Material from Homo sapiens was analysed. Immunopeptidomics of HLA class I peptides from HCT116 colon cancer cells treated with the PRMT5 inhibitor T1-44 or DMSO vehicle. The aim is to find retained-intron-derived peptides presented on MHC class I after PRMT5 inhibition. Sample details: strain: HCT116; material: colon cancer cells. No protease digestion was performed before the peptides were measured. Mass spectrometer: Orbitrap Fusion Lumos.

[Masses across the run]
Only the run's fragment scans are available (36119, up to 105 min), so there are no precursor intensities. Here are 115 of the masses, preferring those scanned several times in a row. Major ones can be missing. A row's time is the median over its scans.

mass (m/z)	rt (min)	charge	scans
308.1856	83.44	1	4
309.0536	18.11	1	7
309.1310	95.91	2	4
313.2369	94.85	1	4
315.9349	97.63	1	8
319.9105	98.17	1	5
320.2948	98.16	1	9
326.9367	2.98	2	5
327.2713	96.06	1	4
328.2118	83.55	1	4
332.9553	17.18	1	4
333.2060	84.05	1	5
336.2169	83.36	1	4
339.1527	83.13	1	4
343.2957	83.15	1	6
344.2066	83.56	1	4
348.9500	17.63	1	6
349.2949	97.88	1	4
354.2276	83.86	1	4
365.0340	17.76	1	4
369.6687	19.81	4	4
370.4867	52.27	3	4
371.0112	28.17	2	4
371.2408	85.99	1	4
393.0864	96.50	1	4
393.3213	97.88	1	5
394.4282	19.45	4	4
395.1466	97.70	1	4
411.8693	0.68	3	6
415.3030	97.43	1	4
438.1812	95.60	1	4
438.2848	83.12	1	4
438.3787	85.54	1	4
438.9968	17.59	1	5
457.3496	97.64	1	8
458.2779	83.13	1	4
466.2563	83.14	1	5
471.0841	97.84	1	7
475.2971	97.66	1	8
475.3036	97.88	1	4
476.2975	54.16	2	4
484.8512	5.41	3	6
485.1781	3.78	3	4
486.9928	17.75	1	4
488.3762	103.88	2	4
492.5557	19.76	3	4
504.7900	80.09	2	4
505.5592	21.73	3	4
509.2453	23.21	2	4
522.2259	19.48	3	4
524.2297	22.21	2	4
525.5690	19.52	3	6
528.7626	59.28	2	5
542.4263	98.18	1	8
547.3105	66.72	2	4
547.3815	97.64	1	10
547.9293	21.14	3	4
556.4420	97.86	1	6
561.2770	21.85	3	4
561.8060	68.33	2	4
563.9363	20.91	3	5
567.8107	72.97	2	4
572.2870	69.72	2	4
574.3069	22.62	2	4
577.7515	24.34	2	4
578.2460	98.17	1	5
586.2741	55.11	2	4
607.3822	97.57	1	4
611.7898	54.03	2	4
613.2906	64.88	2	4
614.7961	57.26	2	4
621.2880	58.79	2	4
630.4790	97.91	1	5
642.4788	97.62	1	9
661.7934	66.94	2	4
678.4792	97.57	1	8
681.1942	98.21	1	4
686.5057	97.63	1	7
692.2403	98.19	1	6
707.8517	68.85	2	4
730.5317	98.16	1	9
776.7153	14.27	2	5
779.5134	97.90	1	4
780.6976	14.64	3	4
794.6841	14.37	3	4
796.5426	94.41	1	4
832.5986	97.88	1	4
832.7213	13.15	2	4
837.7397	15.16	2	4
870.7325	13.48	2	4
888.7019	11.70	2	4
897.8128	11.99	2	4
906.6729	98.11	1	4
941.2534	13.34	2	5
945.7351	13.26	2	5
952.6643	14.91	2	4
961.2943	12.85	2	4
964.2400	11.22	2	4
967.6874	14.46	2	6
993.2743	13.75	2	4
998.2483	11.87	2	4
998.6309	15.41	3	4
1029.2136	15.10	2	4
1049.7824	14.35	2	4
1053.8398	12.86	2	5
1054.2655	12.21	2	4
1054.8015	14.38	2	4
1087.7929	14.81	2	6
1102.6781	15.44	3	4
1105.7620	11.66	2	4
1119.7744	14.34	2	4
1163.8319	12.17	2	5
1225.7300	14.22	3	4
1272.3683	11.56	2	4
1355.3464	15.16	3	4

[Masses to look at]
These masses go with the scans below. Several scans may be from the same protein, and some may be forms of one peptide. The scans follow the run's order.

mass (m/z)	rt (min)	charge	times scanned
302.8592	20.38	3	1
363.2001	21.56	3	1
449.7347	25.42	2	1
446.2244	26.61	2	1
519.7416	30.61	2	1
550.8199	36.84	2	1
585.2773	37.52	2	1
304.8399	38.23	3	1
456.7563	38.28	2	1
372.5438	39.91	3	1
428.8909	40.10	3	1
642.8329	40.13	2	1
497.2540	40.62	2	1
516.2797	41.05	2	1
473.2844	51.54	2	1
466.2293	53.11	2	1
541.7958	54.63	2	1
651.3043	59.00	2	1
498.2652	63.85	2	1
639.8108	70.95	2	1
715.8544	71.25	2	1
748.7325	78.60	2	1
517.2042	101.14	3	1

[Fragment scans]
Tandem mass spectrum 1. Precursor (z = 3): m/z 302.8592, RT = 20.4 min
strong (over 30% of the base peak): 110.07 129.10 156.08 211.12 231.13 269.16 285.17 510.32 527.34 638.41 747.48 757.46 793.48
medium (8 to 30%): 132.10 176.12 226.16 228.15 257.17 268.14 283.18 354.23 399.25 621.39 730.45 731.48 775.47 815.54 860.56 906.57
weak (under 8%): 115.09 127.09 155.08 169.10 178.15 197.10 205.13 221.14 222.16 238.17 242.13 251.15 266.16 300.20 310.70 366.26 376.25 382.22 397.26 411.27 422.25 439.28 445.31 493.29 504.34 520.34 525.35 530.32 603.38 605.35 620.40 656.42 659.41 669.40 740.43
Annotation: {"y1 +L": 132.10, "y2 +H": 269.16, "y3 +K": 397.26, "y4 +K": 525.35, "b2 +AR": 228.15, "b3 +G": 285.17, "b4 +P": 382.22, "b5 +K": 510.32, "b6 +K": 638.41, "b7 +H": 775.47, "y2-H2O": 251.15, "b2-NH3": 211.12, "b3-NH3": 268.14, "b5-NH3": 493.29, "b6-H2O": 620.40, "b6-NH3": 621.39, "b6-H2O++": 310.70, "b7-H2O": 757.46, "a3": 257.17, "a4": 354.23, "a7": 747.48, "parent": 906.57, "GP-CO internal": 127.09, "GP internal": 155.08, "PK internal": 226.16, "KH-CO internal": 238.17, "KH internal": 266.16, "GPK internal": 283.18, "GPKK internal": 411.27, "RGPK internal": 439.28, "immonium H": 110.07}
Assignment: ARGPKKHL, probability 99%
From: Small ribosomal subunit protein eS4, X isoform (RPS4X, P62701) (or a close relative)

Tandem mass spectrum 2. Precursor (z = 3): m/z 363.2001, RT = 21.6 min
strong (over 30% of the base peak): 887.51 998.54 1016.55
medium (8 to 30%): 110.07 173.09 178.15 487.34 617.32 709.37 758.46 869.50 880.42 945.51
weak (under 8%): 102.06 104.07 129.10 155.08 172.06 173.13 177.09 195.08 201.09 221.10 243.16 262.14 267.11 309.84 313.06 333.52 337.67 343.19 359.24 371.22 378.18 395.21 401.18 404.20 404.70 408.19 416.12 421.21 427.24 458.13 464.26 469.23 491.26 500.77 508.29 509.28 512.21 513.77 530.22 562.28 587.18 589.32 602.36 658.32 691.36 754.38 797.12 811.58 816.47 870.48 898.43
Annotation: {"y3 +RLA": 359.24, "y4 +K": 487.34, "y5 +D": 602.36, "y6 +R": 758.46, "y7 +E": 887.51, "y8 +E": 1016.55, "b2 +AE": 201.09, "b8": 998.54, "y6-NH3++": 371.22, "y7-H2O": 869.50, "y7-NH3": 870.48, "b8-NH3++": 491.26, "a2": 173.09, "ERD internal": 401.18, "EERD internal": 530.22, "immonium E": 102.06}
Assignment: AEERDKRLA, probability 99%
From: Small ribosomal subunit protein eS4, X isoform (RPS4X, P62701) (or a close relative)

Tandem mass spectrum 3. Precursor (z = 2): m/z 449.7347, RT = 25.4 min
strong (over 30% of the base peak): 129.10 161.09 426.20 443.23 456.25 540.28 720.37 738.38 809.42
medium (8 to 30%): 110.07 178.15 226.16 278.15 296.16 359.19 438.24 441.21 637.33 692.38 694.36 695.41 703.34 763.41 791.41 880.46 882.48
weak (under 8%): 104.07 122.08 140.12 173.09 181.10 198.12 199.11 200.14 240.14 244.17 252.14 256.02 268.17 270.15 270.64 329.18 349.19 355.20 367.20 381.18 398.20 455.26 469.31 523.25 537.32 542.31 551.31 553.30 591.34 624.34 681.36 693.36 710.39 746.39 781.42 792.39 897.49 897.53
Annotation: {"y2 +AA": 161.09, "y4 +PT": 359.19, "y5 +P": 456.25, "b3 +KEA": 329.18, "b4 +N": 443.23, "b5 +P": 540.28, "b5++": 270.64, "b6 +P": 637.33, "b7 +T": 738.38, "b8 +A": 809.42, "y5-H2O": 438.24, "b2-H2O": 240.14, "b4-NH3": 426.20, "b5-NH3": 523.25, "b7-H2O": 720.37, "b8-H2O": 791.41, "b8-NH3": 792.39, "a7": 710.39, "a8": 781.42, "TA internal": 173.09, "PT-H2O internal": 181.10, "PT internal": 199.11, "PTA-H2O internal": 252.14, "PTA internal": 270.15, "PPT-H2O internal": 278.15, "PPT internal": 296.16, "PPTA internal": 367.20}
Assignment: KEANPPTAA, probability 99%
From: Low-density lipoprotein receptor-related protein 12 (LRP12, Q9Y561)

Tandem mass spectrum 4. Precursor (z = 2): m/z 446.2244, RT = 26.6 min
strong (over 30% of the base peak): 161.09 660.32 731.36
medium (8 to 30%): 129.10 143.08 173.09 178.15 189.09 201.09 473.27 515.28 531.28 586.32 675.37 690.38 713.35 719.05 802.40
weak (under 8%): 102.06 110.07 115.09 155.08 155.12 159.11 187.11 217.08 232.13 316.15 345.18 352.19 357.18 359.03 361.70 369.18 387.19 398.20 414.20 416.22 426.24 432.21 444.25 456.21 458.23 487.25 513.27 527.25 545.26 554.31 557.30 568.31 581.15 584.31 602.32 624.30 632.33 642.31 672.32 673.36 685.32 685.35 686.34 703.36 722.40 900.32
Annotation: {"y2 +AA": 161.09, "y3 +A": 232.13, "y7": 675.37, "b2 +SE": 217.08, "b3 +K": 345.18, "b4 +S": 432.21, "b5 +V": 531.28, "b6 +E": 660.32, "b7 +A": 731.36, "b8 +A": 802.40, "y2-H2O": 143.08, "b4-H2O": 414.20, "b5-H2O": 513.27, "b6-H2O": 642.31, "b7-H2O": 713.35, "b7-H2O++": 357.18, "a2": 189.09, "a6": 632.33, "a7": 703.36, "SV-CO internal": 159.11, "EA-CO internal": 173.09, "SV internal": 187.11, "EA internal": 201.09, "SVE internal": 316.15, "SVEA internal": 387.19, "EKSV internal": 444.25, "immonium E": 102.06}
Assignment: SEKSVEAAA, probability 99%
From: Parathymosin (PTMS, P20962)

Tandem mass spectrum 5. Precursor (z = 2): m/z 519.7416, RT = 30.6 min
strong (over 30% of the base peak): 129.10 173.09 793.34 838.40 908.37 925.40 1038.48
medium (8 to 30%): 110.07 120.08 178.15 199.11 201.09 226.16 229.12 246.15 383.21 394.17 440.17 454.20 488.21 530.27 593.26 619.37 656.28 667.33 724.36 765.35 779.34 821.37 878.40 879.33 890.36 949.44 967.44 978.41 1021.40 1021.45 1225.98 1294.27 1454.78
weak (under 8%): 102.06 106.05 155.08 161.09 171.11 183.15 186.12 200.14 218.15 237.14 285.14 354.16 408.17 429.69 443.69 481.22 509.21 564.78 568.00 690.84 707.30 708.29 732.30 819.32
Annotation: {"y2 +NL": 246.15, "y3 +H": 383.21, "y4 +F": 530.27, "y5 +H": 667.33, "y6 +G": 724.36, "y7 +N": 838.40, "y8 +E": 967.44, "b2 +AE": 201.09, "b5 +NGH": 509.21, "b6 +F": 656.28, "b7 +H": 793.34, "b8++ +N": 454.20, "y2-NH3": 229.12, "y7-NH3": 821.37, "y8-H2O": 949.44, "b8-NH3": 890.36, "a2": 173.09, "a5": 481.22, "a7": 765.35, "parent": 1038.48, "immonium E": 102.06, "immonium H": 110.07, "immonium F": 120.08}
Assignment: AENGHFHNL, probability 99%
From: GDNF-inducible zinc finger protein 1 (GZF1, Q9H116)

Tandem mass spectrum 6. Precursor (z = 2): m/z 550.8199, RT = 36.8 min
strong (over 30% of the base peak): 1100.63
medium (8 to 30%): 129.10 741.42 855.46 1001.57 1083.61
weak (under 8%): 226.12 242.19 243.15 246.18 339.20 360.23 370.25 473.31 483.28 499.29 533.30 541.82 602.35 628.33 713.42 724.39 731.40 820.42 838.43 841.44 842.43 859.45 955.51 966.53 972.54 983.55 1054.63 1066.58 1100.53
Annotation: {"y2 +KV": 246.18, "y3 +N": 360.23, "y4 +L": 473.31, "y5 +E": 602.35, "y6 +E": 731.40, "y7 +Q": 859.45, "y8 +L": 972.54, "b2 +KL": 242.19, "b3 +Q": 370.25, "b4 +E": 499.29, "b5 +E": 628.33, "b6 +L": 741.42, "b7 +N": 855.46, "b8 +K": 983.55, "y7-H2O": 841.44, "y7-NH3": 842.43, "y8-NH3": 955.51, "b6-NH3": 724.39, "b7-NH3": 838.43, "b8-NH3": 966.53, "b8-H2O++": 483.28, "a6": 713.42, "parent-H2O++": 541.82, "parent": 1100.63}
Assignment: KLQEELNKV, probability 99%
From: Hyaluronan mediated motility receptor (HMMR, O75330)

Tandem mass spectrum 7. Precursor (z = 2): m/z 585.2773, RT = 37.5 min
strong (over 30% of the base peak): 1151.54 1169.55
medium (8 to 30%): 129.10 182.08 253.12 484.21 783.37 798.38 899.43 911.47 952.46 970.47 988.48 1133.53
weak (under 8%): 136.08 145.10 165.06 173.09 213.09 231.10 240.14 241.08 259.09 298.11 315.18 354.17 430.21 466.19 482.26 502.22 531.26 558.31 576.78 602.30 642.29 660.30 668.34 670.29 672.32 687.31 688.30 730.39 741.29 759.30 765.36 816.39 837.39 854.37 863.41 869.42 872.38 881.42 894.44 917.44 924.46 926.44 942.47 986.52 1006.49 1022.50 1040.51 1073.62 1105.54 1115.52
Annotation: {"y1 +Y": 182.08, "y2 +A": 253.12, "y3 +T": 354.17, "y4 +K": 482.26, "y5 +W": 668.34, "y6 +D": 783.37, "y7 +K": 911.47, "y8 +E": 1040.51, "b2 +EE": 259.09, "b4 +KD": 502.22, "b5 +W": 688.30, "b6 +K": 816.39, "b7 +T": 917.44, "b8 +A": 988.48, "y6-H2O": 765.36, "y7-NH3": 894.44, "y8-H2O": 1022.50, "b2-H2O": 241.08, "b4-H2O": 484.21, "b5-H2O": 670.29, "b6-H2O": 798.38, "b7-H2O": 899.43, "b8-H2O": 970.47, "a2": 231.10, "a5": 660.30, "parent": 1169.55, "TA-CO internal": 145.10, "TA internal": 173.09, "WK internal": 315.18, "KDW internal": 430.21, "DWKT internal": 531.26, "KDWK internal": 558.31, "immonium Y": 136.08}
Assignment: EEKDWKTAY, probability 99%
From: 26S proteasome non-ATPase regulatory subunit 11 (PSMD11, O00231)

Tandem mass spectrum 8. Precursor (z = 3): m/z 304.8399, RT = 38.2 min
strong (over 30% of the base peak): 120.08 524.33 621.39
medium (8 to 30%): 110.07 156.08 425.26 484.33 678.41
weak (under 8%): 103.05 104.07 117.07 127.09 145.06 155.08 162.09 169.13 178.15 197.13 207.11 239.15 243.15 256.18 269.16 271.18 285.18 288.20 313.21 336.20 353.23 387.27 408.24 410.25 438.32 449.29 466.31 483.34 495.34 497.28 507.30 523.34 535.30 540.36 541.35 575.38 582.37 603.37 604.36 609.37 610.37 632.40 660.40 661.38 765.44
Annotation: {"y1 +H": 156.08, "y2 +L": 269.16, "y3 +R": 425.26, "y4 +V": 524.33, "y5 +P": 621.39, "y6 +G": 678.41, "y7 +S": 765.44, "y3-NH3": 408.24, "y4-NH3": 507.30, "y5-NH3": 604.36, "y6-NH3": 661.38, "a2": 207.11, "SG-CO internal": 117.07, "GP-CO internal": 127.09, "SG internal": 145.06, "GP internal": 155.08, "PV-CO internal": 169.13, "PV internal": 197.13, "VR internal": 256.18, "PVR internal": 353.23, "GPVR internal": 410.25, "PVRL internal": 466.31, "immonium H": 110.07, "immonium F": 120.08}
Assignment: FSGPVRLH, probability 99%
From: Oxysterol-binding protein-related protein 3 (OSBPL3, Q9H4L5)

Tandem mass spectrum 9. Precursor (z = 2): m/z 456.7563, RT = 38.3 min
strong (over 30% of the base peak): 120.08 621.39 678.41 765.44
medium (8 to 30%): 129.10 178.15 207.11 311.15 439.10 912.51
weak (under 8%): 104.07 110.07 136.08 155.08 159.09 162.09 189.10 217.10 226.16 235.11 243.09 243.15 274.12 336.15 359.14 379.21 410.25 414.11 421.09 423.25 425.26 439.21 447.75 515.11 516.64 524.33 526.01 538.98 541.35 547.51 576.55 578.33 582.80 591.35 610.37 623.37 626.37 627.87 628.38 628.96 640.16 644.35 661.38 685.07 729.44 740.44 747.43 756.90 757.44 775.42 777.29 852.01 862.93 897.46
The same neutral mass as scan 8, at another charge and at about the same time. The peaks in common include scan 8's y3, y4, y5, y6 and y7.
Annotation: {"y3 +RLH": 425.26, "y4 +V": 524.33, "y5 +P": 621.39, "y6 +G": 678.41, "y7 +S": 765.44, "b2 +FS": 235.11, "b6": 644.35, "b7 +L": 757.44, "y6-NH3": 661.38, "y7-H2O": 747.43, "b2-H2O": 217.10, "b3-H2O": 274.12, "a2": 207.11, "a7": 729.44, "parent-H2O++": 447.75, "parent": 912.51, "GP internal": 155.08, "GPVR internal": 410.25, "immonium H": 110.07, "immonium F": 120.08}
Assignment: FSGPVRLH, probability 99%
From: Oxysterol-binding protein-related protein 3 (OSBPL3, Q9H4L5)

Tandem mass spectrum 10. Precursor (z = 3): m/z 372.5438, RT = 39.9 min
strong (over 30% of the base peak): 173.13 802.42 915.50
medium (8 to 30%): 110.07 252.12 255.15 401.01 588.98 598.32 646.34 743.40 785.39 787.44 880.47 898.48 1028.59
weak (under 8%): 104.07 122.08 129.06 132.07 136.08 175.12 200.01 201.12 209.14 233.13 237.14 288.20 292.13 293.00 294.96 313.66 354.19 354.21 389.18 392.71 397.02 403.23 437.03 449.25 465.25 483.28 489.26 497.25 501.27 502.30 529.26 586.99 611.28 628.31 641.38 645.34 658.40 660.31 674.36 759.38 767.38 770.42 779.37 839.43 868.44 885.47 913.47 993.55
Annotation: {"y2 +RL": 288.20, "y3 +D": 403.23, "y4 +V": 502.30, "y5 +R": 658.40, "y6 +E": 787.44, "y7 +Q": 915.50, "y8 +L": 1028.59, "b2 +SL": 201.12, "y5-NH3": 641.38, "y6-NH3": 770.42, "y7-NH3": 898.48, "y7-H2O++": 449.25, "a2": 173.13}
Assignment: SLQERVDRL, probability 99%
From: Actin-binding protein WASF1 (WASF1, Q92558)

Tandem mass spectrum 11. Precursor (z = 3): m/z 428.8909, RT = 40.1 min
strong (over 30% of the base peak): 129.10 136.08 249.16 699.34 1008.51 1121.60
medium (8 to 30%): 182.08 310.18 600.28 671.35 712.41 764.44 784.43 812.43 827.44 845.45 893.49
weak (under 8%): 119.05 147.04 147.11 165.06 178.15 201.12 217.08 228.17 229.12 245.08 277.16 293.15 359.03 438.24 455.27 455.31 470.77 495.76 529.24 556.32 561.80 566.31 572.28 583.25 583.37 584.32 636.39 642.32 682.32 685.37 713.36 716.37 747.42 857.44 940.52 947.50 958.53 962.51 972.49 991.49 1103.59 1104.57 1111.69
Annotation: {"y1 +Y": 182.08, "y2 +K": 310.18, "y5 +RAV": 636.39, "y6 +Q": 764.44, "y7 +E": 893.49, "y8 +D": 1008.51, "y9 +L": 1121.60, "b2 +YL": 277.16, "b9": 1103.59, "y2-NH3": 293.15, "y6-NH3": 747.42, "y7-H2O++": 438.24, "y8-NH3": 991.49, "y8-H2O++": 495.76, "y9-NH3": 1104.57, "a2": 249.16, "LD-CO internal": 201.12, "DE-CO internal": 217.08, "VK internal": 228.17, "LD internal": 229.12, "DE internal": 245.08, "QRAV internal": 455.27, "RAVK internal": 455.31, "DEQR internal": 529.24, "immonium Y": 136.08}
Assignment: YLDEQRAVKY, probability 99%
From: DAP3-binding cell death enhancer 1 (DELE1, Q14154)

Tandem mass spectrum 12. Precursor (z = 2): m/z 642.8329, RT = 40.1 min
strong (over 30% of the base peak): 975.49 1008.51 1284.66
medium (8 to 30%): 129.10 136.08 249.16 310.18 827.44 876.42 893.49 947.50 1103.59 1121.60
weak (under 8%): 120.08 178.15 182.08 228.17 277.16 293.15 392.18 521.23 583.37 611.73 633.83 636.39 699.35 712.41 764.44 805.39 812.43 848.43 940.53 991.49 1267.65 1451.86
Same neutral mass as scan 11, in a different charge state and at about the same time. The peaks in common include scan 11's b9, y1, y2, y5, y6, y7, y8 and y9.
Annotation: {"y1 +Y": 182.08, "y2 +K": 310.18, "y5 +RAV": 636.39, "y6 +Q": 764.44, "y7 +E": 893.49, "y8 +D": 1008.51, "y9 +L": 1121.60, "b2 +YL": 277.16, "b3 +D": 392.18, "b4 +E": 521.23, "b6 +QR": 805.39, "b7 +A": 876.42, "b8 +V": 975.49, "b9 +K": 1103.59, "y2-NH3": 293.15, "y8-NH3": 991.49, "a2": 249.16, "a7": 848.43, "a8": 947.50, "parent-H2O++": 633.83, "parent": 1284.66, "VK internal": 228.17, "immonium Y": 136.08}
Assignment: YLDEQRAVKY, probability 99%
From: DAP3-binding cell death enhancer 1 (DELE1, Q14154)

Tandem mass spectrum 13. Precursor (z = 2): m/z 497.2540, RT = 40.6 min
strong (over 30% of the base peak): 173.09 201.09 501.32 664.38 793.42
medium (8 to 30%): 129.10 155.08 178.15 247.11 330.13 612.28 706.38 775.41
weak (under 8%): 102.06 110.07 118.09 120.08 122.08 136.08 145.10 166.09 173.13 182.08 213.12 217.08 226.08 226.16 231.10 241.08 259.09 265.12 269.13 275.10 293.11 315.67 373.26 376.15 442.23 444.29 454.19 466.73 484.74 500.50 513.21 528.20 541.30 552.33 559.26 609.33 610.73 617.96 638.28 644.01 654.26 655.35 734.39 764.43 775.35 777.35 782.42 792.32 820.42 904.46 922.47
Annotation: {"y1 +V": 118.09, "y3 +RV": 373.26, "y4 +A": 444.29, "y5 +G": 501.32, "y6 +Y": 664.38, "y7 +E": 793.42, "y8 +E": 922.47, "b2 +AE": 201.09, "b3 +E": 330.13, "b7": 777.35, "y7-H2O": 775.41, "y8-H2O": 904.46, "a2": 173.09, "EE-CO internal": 231.10, "EE-H2O internal": 241.08, "EE internal": 259.09, "EY-CO internal": 265.12, "EY-H2O internal": 275.10, "EY internal": 293.11, "immonium E": 102.06, "immonium Y": 136.08}
Assignment: AEEYGARVV, probability 99%
From: DNA-binding protein SMUBP-2 (IGHMBP2, P38935)

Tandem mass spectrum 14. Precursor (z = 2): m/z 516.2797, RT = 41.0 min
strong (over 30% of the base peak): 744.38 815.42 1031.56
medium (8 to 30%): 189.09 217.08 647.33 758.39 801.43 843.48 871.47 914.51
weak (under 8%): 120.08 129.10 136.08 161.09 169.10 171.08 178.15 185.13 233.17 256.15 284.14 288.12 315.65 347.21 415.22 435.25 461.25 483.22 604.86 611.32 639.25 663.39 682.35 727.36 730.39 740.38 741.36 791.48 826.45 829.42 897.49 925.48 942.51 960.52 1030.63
Annotation: {"y2 +AA": 161.09, "y6": 663.39, "y7 +K": 791.48, "b4": 483.22, "b5 +K": 611.32, "b6 +F": 758.39, "b7 +I": 871.47, "b8 +A": 942.51, "b6-H2O": 740.38, "b6-NH3": 741.36, "b8-NH3": 925.48, "a6": 730.39, "a7": 843.48, "a8": 914.51, "parent": 1031.56, "immonium F": 120.08}
Assignment: (pyro)-QEKNKFIAA, probability 99%
From: Receptor-type tyrosine-protein phosphatase alpha (PTPRA, P18433)
Likely interfering peptide: SEAPWNTRA [z=2] - b2 217.08, b3 288.12, y3 347.21, y4 461.25, y5 647.33, y6 744.38, y7 815.42

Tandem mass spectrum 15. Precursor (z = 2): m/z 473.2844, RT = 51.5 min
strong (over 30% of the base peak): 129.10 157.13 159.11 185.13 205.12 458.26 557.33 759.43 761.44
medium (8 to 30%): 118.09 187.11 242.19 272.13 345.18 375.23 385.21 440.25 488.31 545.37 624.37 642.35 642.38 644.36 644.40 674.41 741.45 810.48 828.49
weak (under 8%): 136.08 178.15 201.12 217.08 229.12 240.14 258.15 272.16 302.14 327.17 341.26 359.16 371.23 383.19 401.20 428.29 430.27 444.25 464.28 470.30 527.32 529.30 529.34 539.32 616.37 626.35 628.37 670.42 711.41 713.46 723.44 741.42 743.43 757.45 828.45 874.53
Annotation: {"y1 +V": 118.09, "y2 +S": 205.12, "y5 +KIV": 545.37, "y6 +E": 674.41, "y7 +S": 761.44, "y8 +L": 874.53, "b2 +AL": 185.13, "b3 +S": 272.16, "b4 +E": 401.20, "b5 +K": 529.30, "b6 +I": 642.38, "b7 +V": 741.45, "b7++": 371.23, "b8 +S": 828.49, "y2-H2O": 187.11, "y7-H2O": 743.43, "b4-H2O": 383.19, "b6-H2O": 624.37, "b7-H2O": 723.44, "b8-H2O": 810.48, "a2": 157.13, "a7": 713.46, "parent-H2O++": 464.28, "LS internal": 201.12, "SE internal": 217.08, "EK-H2O internal": 240.14, "KI internal": 242.19, "EK internal": 258.15, "SEK-H2O internal": 327.17, "KIV internal": 341.26, "SEK internal": 345.18, "KIVS internal": 428.29, "LSEK internal": 458.26, "EKIV internal": 470.30}
Assignment: ALSEKIVSV, probability 99%
From: Coiled-coil domain-containing protein 93 (CCDC93, Q567U6)

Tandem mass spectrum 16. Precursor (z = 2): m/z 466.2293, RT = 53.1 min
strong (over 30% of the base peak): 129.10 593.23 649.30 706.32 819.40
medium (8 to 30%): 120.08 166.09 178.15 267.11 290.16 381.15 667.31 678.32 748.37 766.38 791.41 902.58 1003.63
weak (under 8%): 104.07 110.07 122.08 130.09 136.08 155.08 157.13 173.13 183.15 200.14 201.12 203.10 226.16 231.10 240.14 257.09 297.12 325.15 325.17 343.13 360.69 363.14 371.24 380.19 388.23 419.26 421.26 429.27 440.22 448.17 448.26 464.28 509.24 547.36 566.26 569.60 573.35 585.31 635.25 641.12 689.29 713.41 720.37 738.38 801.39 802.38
Annotation: {"y1 +F": 166.09, "b2 +HE": 267.11, "b3 +I": 380.19, "b4 +E": 509.24, "b5 +G": 566.26, "b6 +T": 667.31, "b7 +V": 766.38, "b6-H2O": 649.30, "b6-H2O++": 325.15, "b7-H2O": 748.37, "a7": 738.38, "immonium H": 110.07, "immonium F": 120.08}
Assignment: HEIEGTVF, probability 99%
From: Oxysterol-binding protein-related protein 3 (OSBPL3, Q9H4L5)

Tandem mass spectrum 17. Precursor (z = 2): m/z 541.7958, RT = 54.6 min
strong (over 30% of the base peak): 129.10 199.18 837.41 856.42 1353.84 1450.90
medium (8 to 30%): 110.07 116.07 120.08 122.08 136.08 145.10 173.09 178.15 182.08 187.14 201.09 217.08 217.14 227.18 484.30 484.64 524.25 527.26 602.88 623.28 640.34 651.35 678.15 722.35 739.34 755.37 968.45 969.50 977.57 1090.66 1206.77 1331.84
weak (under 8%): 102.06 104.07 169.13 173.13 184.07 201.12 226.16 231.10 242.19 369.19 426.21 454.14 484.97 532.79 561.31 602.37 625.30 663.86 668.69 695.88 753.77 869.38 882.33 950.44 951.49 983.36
Annotation: {"y3 +HNV": 369.19, "y4 +G": 426.21, "y5 +T": 527.26, "y6 +I": 640.34, "y7 +D": 755.37, "y8 +T": 856.42, "y9 +L": 969.50, "b2 +IL": 227.18, "y9-H2O": 951.49, "a2": 199.18, "parent-H2O++": 532.79, "immonium H": 110.07}
Assignment: ILTDITGHNV, probability 99%
From: ATP-binding cassette sub-family A member 2 (ABCA2, Q9BZC7)

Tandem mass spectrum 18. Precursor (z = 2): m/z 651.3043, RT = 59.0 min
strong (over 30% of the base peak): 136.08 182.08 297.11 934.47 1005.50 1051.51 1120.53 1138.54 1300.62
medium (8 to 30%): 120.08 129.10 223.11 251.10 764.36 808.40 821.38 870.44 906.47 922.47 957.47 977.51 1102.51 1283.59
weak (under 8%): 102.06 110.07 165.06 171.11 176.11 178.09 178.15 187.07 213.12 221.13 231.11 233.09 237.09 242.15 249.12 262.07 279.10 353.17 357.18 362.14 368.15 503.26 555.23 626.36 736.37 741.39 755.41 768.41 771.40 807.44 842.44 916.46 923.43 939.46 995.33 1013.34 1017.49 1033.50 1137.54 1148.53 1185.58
Annotation: {"y1 +Y": 182.08, "y2 +D": 297.11, "y3 +A": 368.15, "y7": 807.44, "y8 +D": 922.47, "y9 +E": 1051.51, "y10 +S": 1138.54, "b2 +YS": 251.10, "b6": 764.36, "b7 +G": 821.38, "b8 +L": 934.47, "b9 +A": 1005.50, "b9++": 503.26, "b10 +D": 1120.53, "y2-H2O": 279.10, "y9-H2O": 1033.50, "b2-H2O": 233.09, "b3-H2O": 362.14, "b8-H2O": 916.46, "b10-H2O": 1102.51, "a2": 223.11, "a6": 736.37, "a8": 906.47, "a9": 977.51, "IG internal": 171.11, "AD internal": 187.07, "GLA internal": 242.15, "GLAD internal": 357.18, "immonium E": 102.06, "immonium Y": 136.08}
Assignment: YSEDRIGLADY, probability 99%
From: SUN domain-containing protein 2 (SUN2, Q9UH99)

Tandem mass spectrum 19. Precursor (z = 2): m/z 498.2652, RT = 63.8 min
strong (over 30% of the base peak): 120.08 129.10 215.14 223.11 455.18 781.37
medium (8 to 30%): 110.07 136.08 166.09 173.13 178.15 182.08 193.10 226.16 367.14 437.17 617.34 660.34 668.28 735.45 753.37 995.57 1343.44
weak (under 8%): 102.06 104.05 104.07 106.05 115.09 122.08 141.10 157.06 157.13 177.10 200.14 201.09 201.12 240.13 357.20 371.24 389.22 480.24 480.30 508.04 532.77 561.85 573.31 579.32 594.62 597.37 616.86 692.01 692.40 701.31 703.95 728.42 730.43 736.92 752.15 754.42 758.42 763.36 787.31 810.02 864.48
Annotation: {"y1 +F": 166.09, "y2 +G": 223.11, "y7": 735.45, "y8 +E": 864.48, "b5": 573.31, "b6 +S": 660.34, "immonium E": 102.06, "immonium M": 104.05, "immonium F": 120.08}
Assignment: MEKALSIGF, probability 95%
From: CD44 antigen (CD44, P16070)

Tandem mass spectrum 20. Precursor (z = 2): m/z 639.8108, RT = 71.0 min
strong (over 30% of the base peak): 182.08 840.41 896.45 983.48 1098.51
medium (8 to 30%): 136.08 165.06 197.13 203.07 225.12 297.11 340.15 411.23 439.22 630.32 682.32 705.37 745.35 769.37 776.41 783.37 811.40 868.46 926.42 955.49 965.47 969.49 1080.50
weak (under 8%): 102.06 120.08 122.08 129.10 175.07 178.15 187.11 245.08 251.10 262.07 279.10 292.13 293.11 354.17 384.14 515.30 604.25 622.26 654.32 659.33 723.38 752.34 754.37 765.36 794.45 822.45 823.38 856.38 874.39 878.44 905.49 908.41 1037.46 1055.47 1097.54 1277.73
Annotation: {"y1 +Y": 182.08, "y6": 769.37, "y7 +A": 840.41, "b2 +(pyro)-QL": 225.12, "b3 +D": 340.15, "b4 +V": 439.22, "b7 +AGR": 723.38, "b8 +V": 822.45, "b9 +M(ox)": 969.49, "b10 +Q": 1097.54, "y2-H2O": 292.13, "y2-NH3": 293.11, "y6-NH3": 752.34, "y7-CH4SO": 776.41, "y7-NH3": 823.38, "b7-H2O": 705.37, "b9-CH4SO": 905.49, "a2": 197.13, "a4": 411.23, "a8": 794.45, "immonium Y": 136.08}
Assignment: (pyro)-QLDVAGRVM(ox)QY, probability 99%
From: Phosphofurin acidic cluster sorting protein 1 (PACS1, Q6VY07)

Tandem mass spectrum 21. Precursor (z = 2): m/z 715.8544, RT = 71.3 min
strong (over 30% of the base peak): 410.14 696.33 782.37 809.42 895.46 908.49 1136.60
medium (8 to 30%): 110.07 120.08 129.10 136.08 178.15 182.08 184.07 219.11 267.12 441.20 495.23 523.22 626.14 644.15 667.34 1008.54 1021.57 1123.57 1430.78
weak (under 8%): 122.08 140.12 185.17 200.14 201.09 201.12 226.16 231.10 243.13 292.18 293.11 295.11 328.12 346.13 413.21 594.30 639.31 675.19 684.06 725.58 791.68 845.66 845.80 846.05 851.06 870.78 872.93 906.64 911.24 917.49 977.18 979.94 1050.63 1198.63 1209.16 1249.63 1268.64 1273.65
Annotation: {"y1 +Y": 182.08, "y5": 639.31, "y6 +G": 696.33, "y7 +L": 809.42, "y8 +V": 908.49, "y9 +L": 1021.57, "y10 +D": 1136.60, "b2 +YM": 295.11, "b3 +D": 410.14, "b4 +L": 523.22, "b11": 1249.63, "y2-H2O": 293.11, "a2": 267.12, "a4": 495.23, "AE internal": 201.09, "immonium Y": 136.08}
Assignment: YMDLVLGTRAEY, probability 98%
From: CDP-diacylglycerol--glycerol-3-phosphate 3-phosphatidyltransferase, mitochondrial (PGS1, Q32NB8)

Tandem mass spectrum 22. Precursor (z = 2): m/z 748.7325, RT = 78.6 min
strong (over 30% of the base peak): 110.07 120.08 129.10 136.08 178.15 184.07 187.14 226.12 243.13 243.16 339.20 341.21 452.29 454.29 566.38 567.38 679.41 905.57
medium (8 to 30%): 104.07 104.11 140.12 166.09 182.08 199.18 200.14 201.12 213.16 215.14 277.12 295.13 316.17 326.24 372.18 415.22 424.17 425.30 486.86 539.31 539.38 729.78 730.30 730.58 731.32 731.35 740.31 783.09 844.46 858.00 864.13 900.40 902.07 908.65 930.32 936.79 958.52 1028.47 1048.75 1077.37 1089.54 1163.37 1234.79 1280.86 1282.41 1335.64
Annotation: none made
Assignment: unidentified

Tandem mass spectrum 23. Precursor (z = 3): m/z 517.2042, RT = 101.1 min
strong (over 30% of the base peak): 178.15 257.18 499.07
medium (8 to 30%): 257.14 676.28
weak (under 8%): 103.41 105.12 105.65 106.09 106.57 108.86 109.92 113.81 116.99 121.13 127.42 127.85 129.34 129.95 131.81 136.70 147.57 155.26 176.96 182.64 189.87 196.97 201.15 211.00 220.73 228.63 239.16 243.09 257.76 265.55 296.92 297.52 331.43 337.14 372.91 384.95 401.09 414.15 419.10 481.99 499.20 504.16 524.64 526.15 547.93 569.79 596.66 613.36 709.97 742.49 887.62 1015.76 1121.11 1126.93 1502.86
Annotation: none made
Assignment: unidentified

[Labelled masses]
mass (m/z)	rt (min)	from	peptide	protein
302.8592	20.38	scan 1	ARGPKKHL	RPS4X (or a close relative)
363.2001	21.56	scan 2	AEERDKRLA	RPS4X (or a close relative)
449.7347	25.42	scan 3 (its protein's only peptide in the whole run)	KEANPPTAA	LRP12 (rests on one peptide)
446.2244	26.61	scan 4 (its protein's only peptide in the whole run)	SEKSVEAAA	PTMS (rests on one peptide)
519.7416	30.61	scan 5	AENGHFHNL	GZF1
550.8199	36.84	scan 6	KLQEELNKV	HMMR
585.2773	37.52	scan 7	EEKDWKTAY	PSMD11
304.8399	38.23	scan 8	FSGPVRLH	OSBPL3
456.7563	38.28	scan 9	FSGPVRLH	OSBPL3
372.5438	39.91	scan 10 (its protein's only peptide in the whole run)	SLQERVDRL	WASF1 (rests on one peptide)
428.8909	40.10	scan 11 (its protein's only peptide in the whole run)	YLDEQRAVKY	DELE1 (rests on one peptide)
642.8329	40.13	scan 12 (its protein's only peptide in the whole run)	YLDEQRAVKY	DELE1 (rests on one peptide)
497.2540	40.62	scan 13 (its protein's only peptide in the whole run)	AEEYGARVV	IGHMBP2 (rests on one peptide)
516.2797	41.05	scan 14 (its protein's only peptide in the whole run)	(pyro)-QEKNKFIAA	PTPRA (rests on one peptide)
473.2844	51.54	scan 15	ALSEKIVSV	CCDC93
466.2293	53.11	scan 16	HEIEGTVF	OSBPL3
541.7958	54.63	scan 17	ILTDITGHNV	ABCA2
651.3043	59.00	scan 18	YSEDRIGLADY	SUN2
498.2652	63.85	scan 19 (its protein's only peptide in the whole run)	MEKALSIGF	CD44 (rests on one peptide)
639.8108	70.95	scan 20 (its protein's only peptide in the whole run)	(pyro)-QLDVAGRVM(ox)QY	PACS1 (rests on one peptide)
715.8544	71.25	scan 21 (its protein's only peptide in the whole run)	YMDLVLGTRAEY	PGS1 (rests on one peptide)
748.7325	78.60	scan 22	unlabelled	-
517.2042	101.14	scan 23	unlabelled	-

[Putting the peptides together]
- Scans 1 and 2: 2 peptides of Small ribosomal subunit protein eS4, X isoform (RPS4X, P62701). These scans cover residues 2-9 and 249-257 of its 263 residues. Each could also come from a close relative.
- Scans 8, 9 and 16: 2 peptides of Oxysterol-binding protein-related protein 3 (OSBPL3, Q9H4L5). These scans cover residues 295-302 and 733-740 of its 887 residues.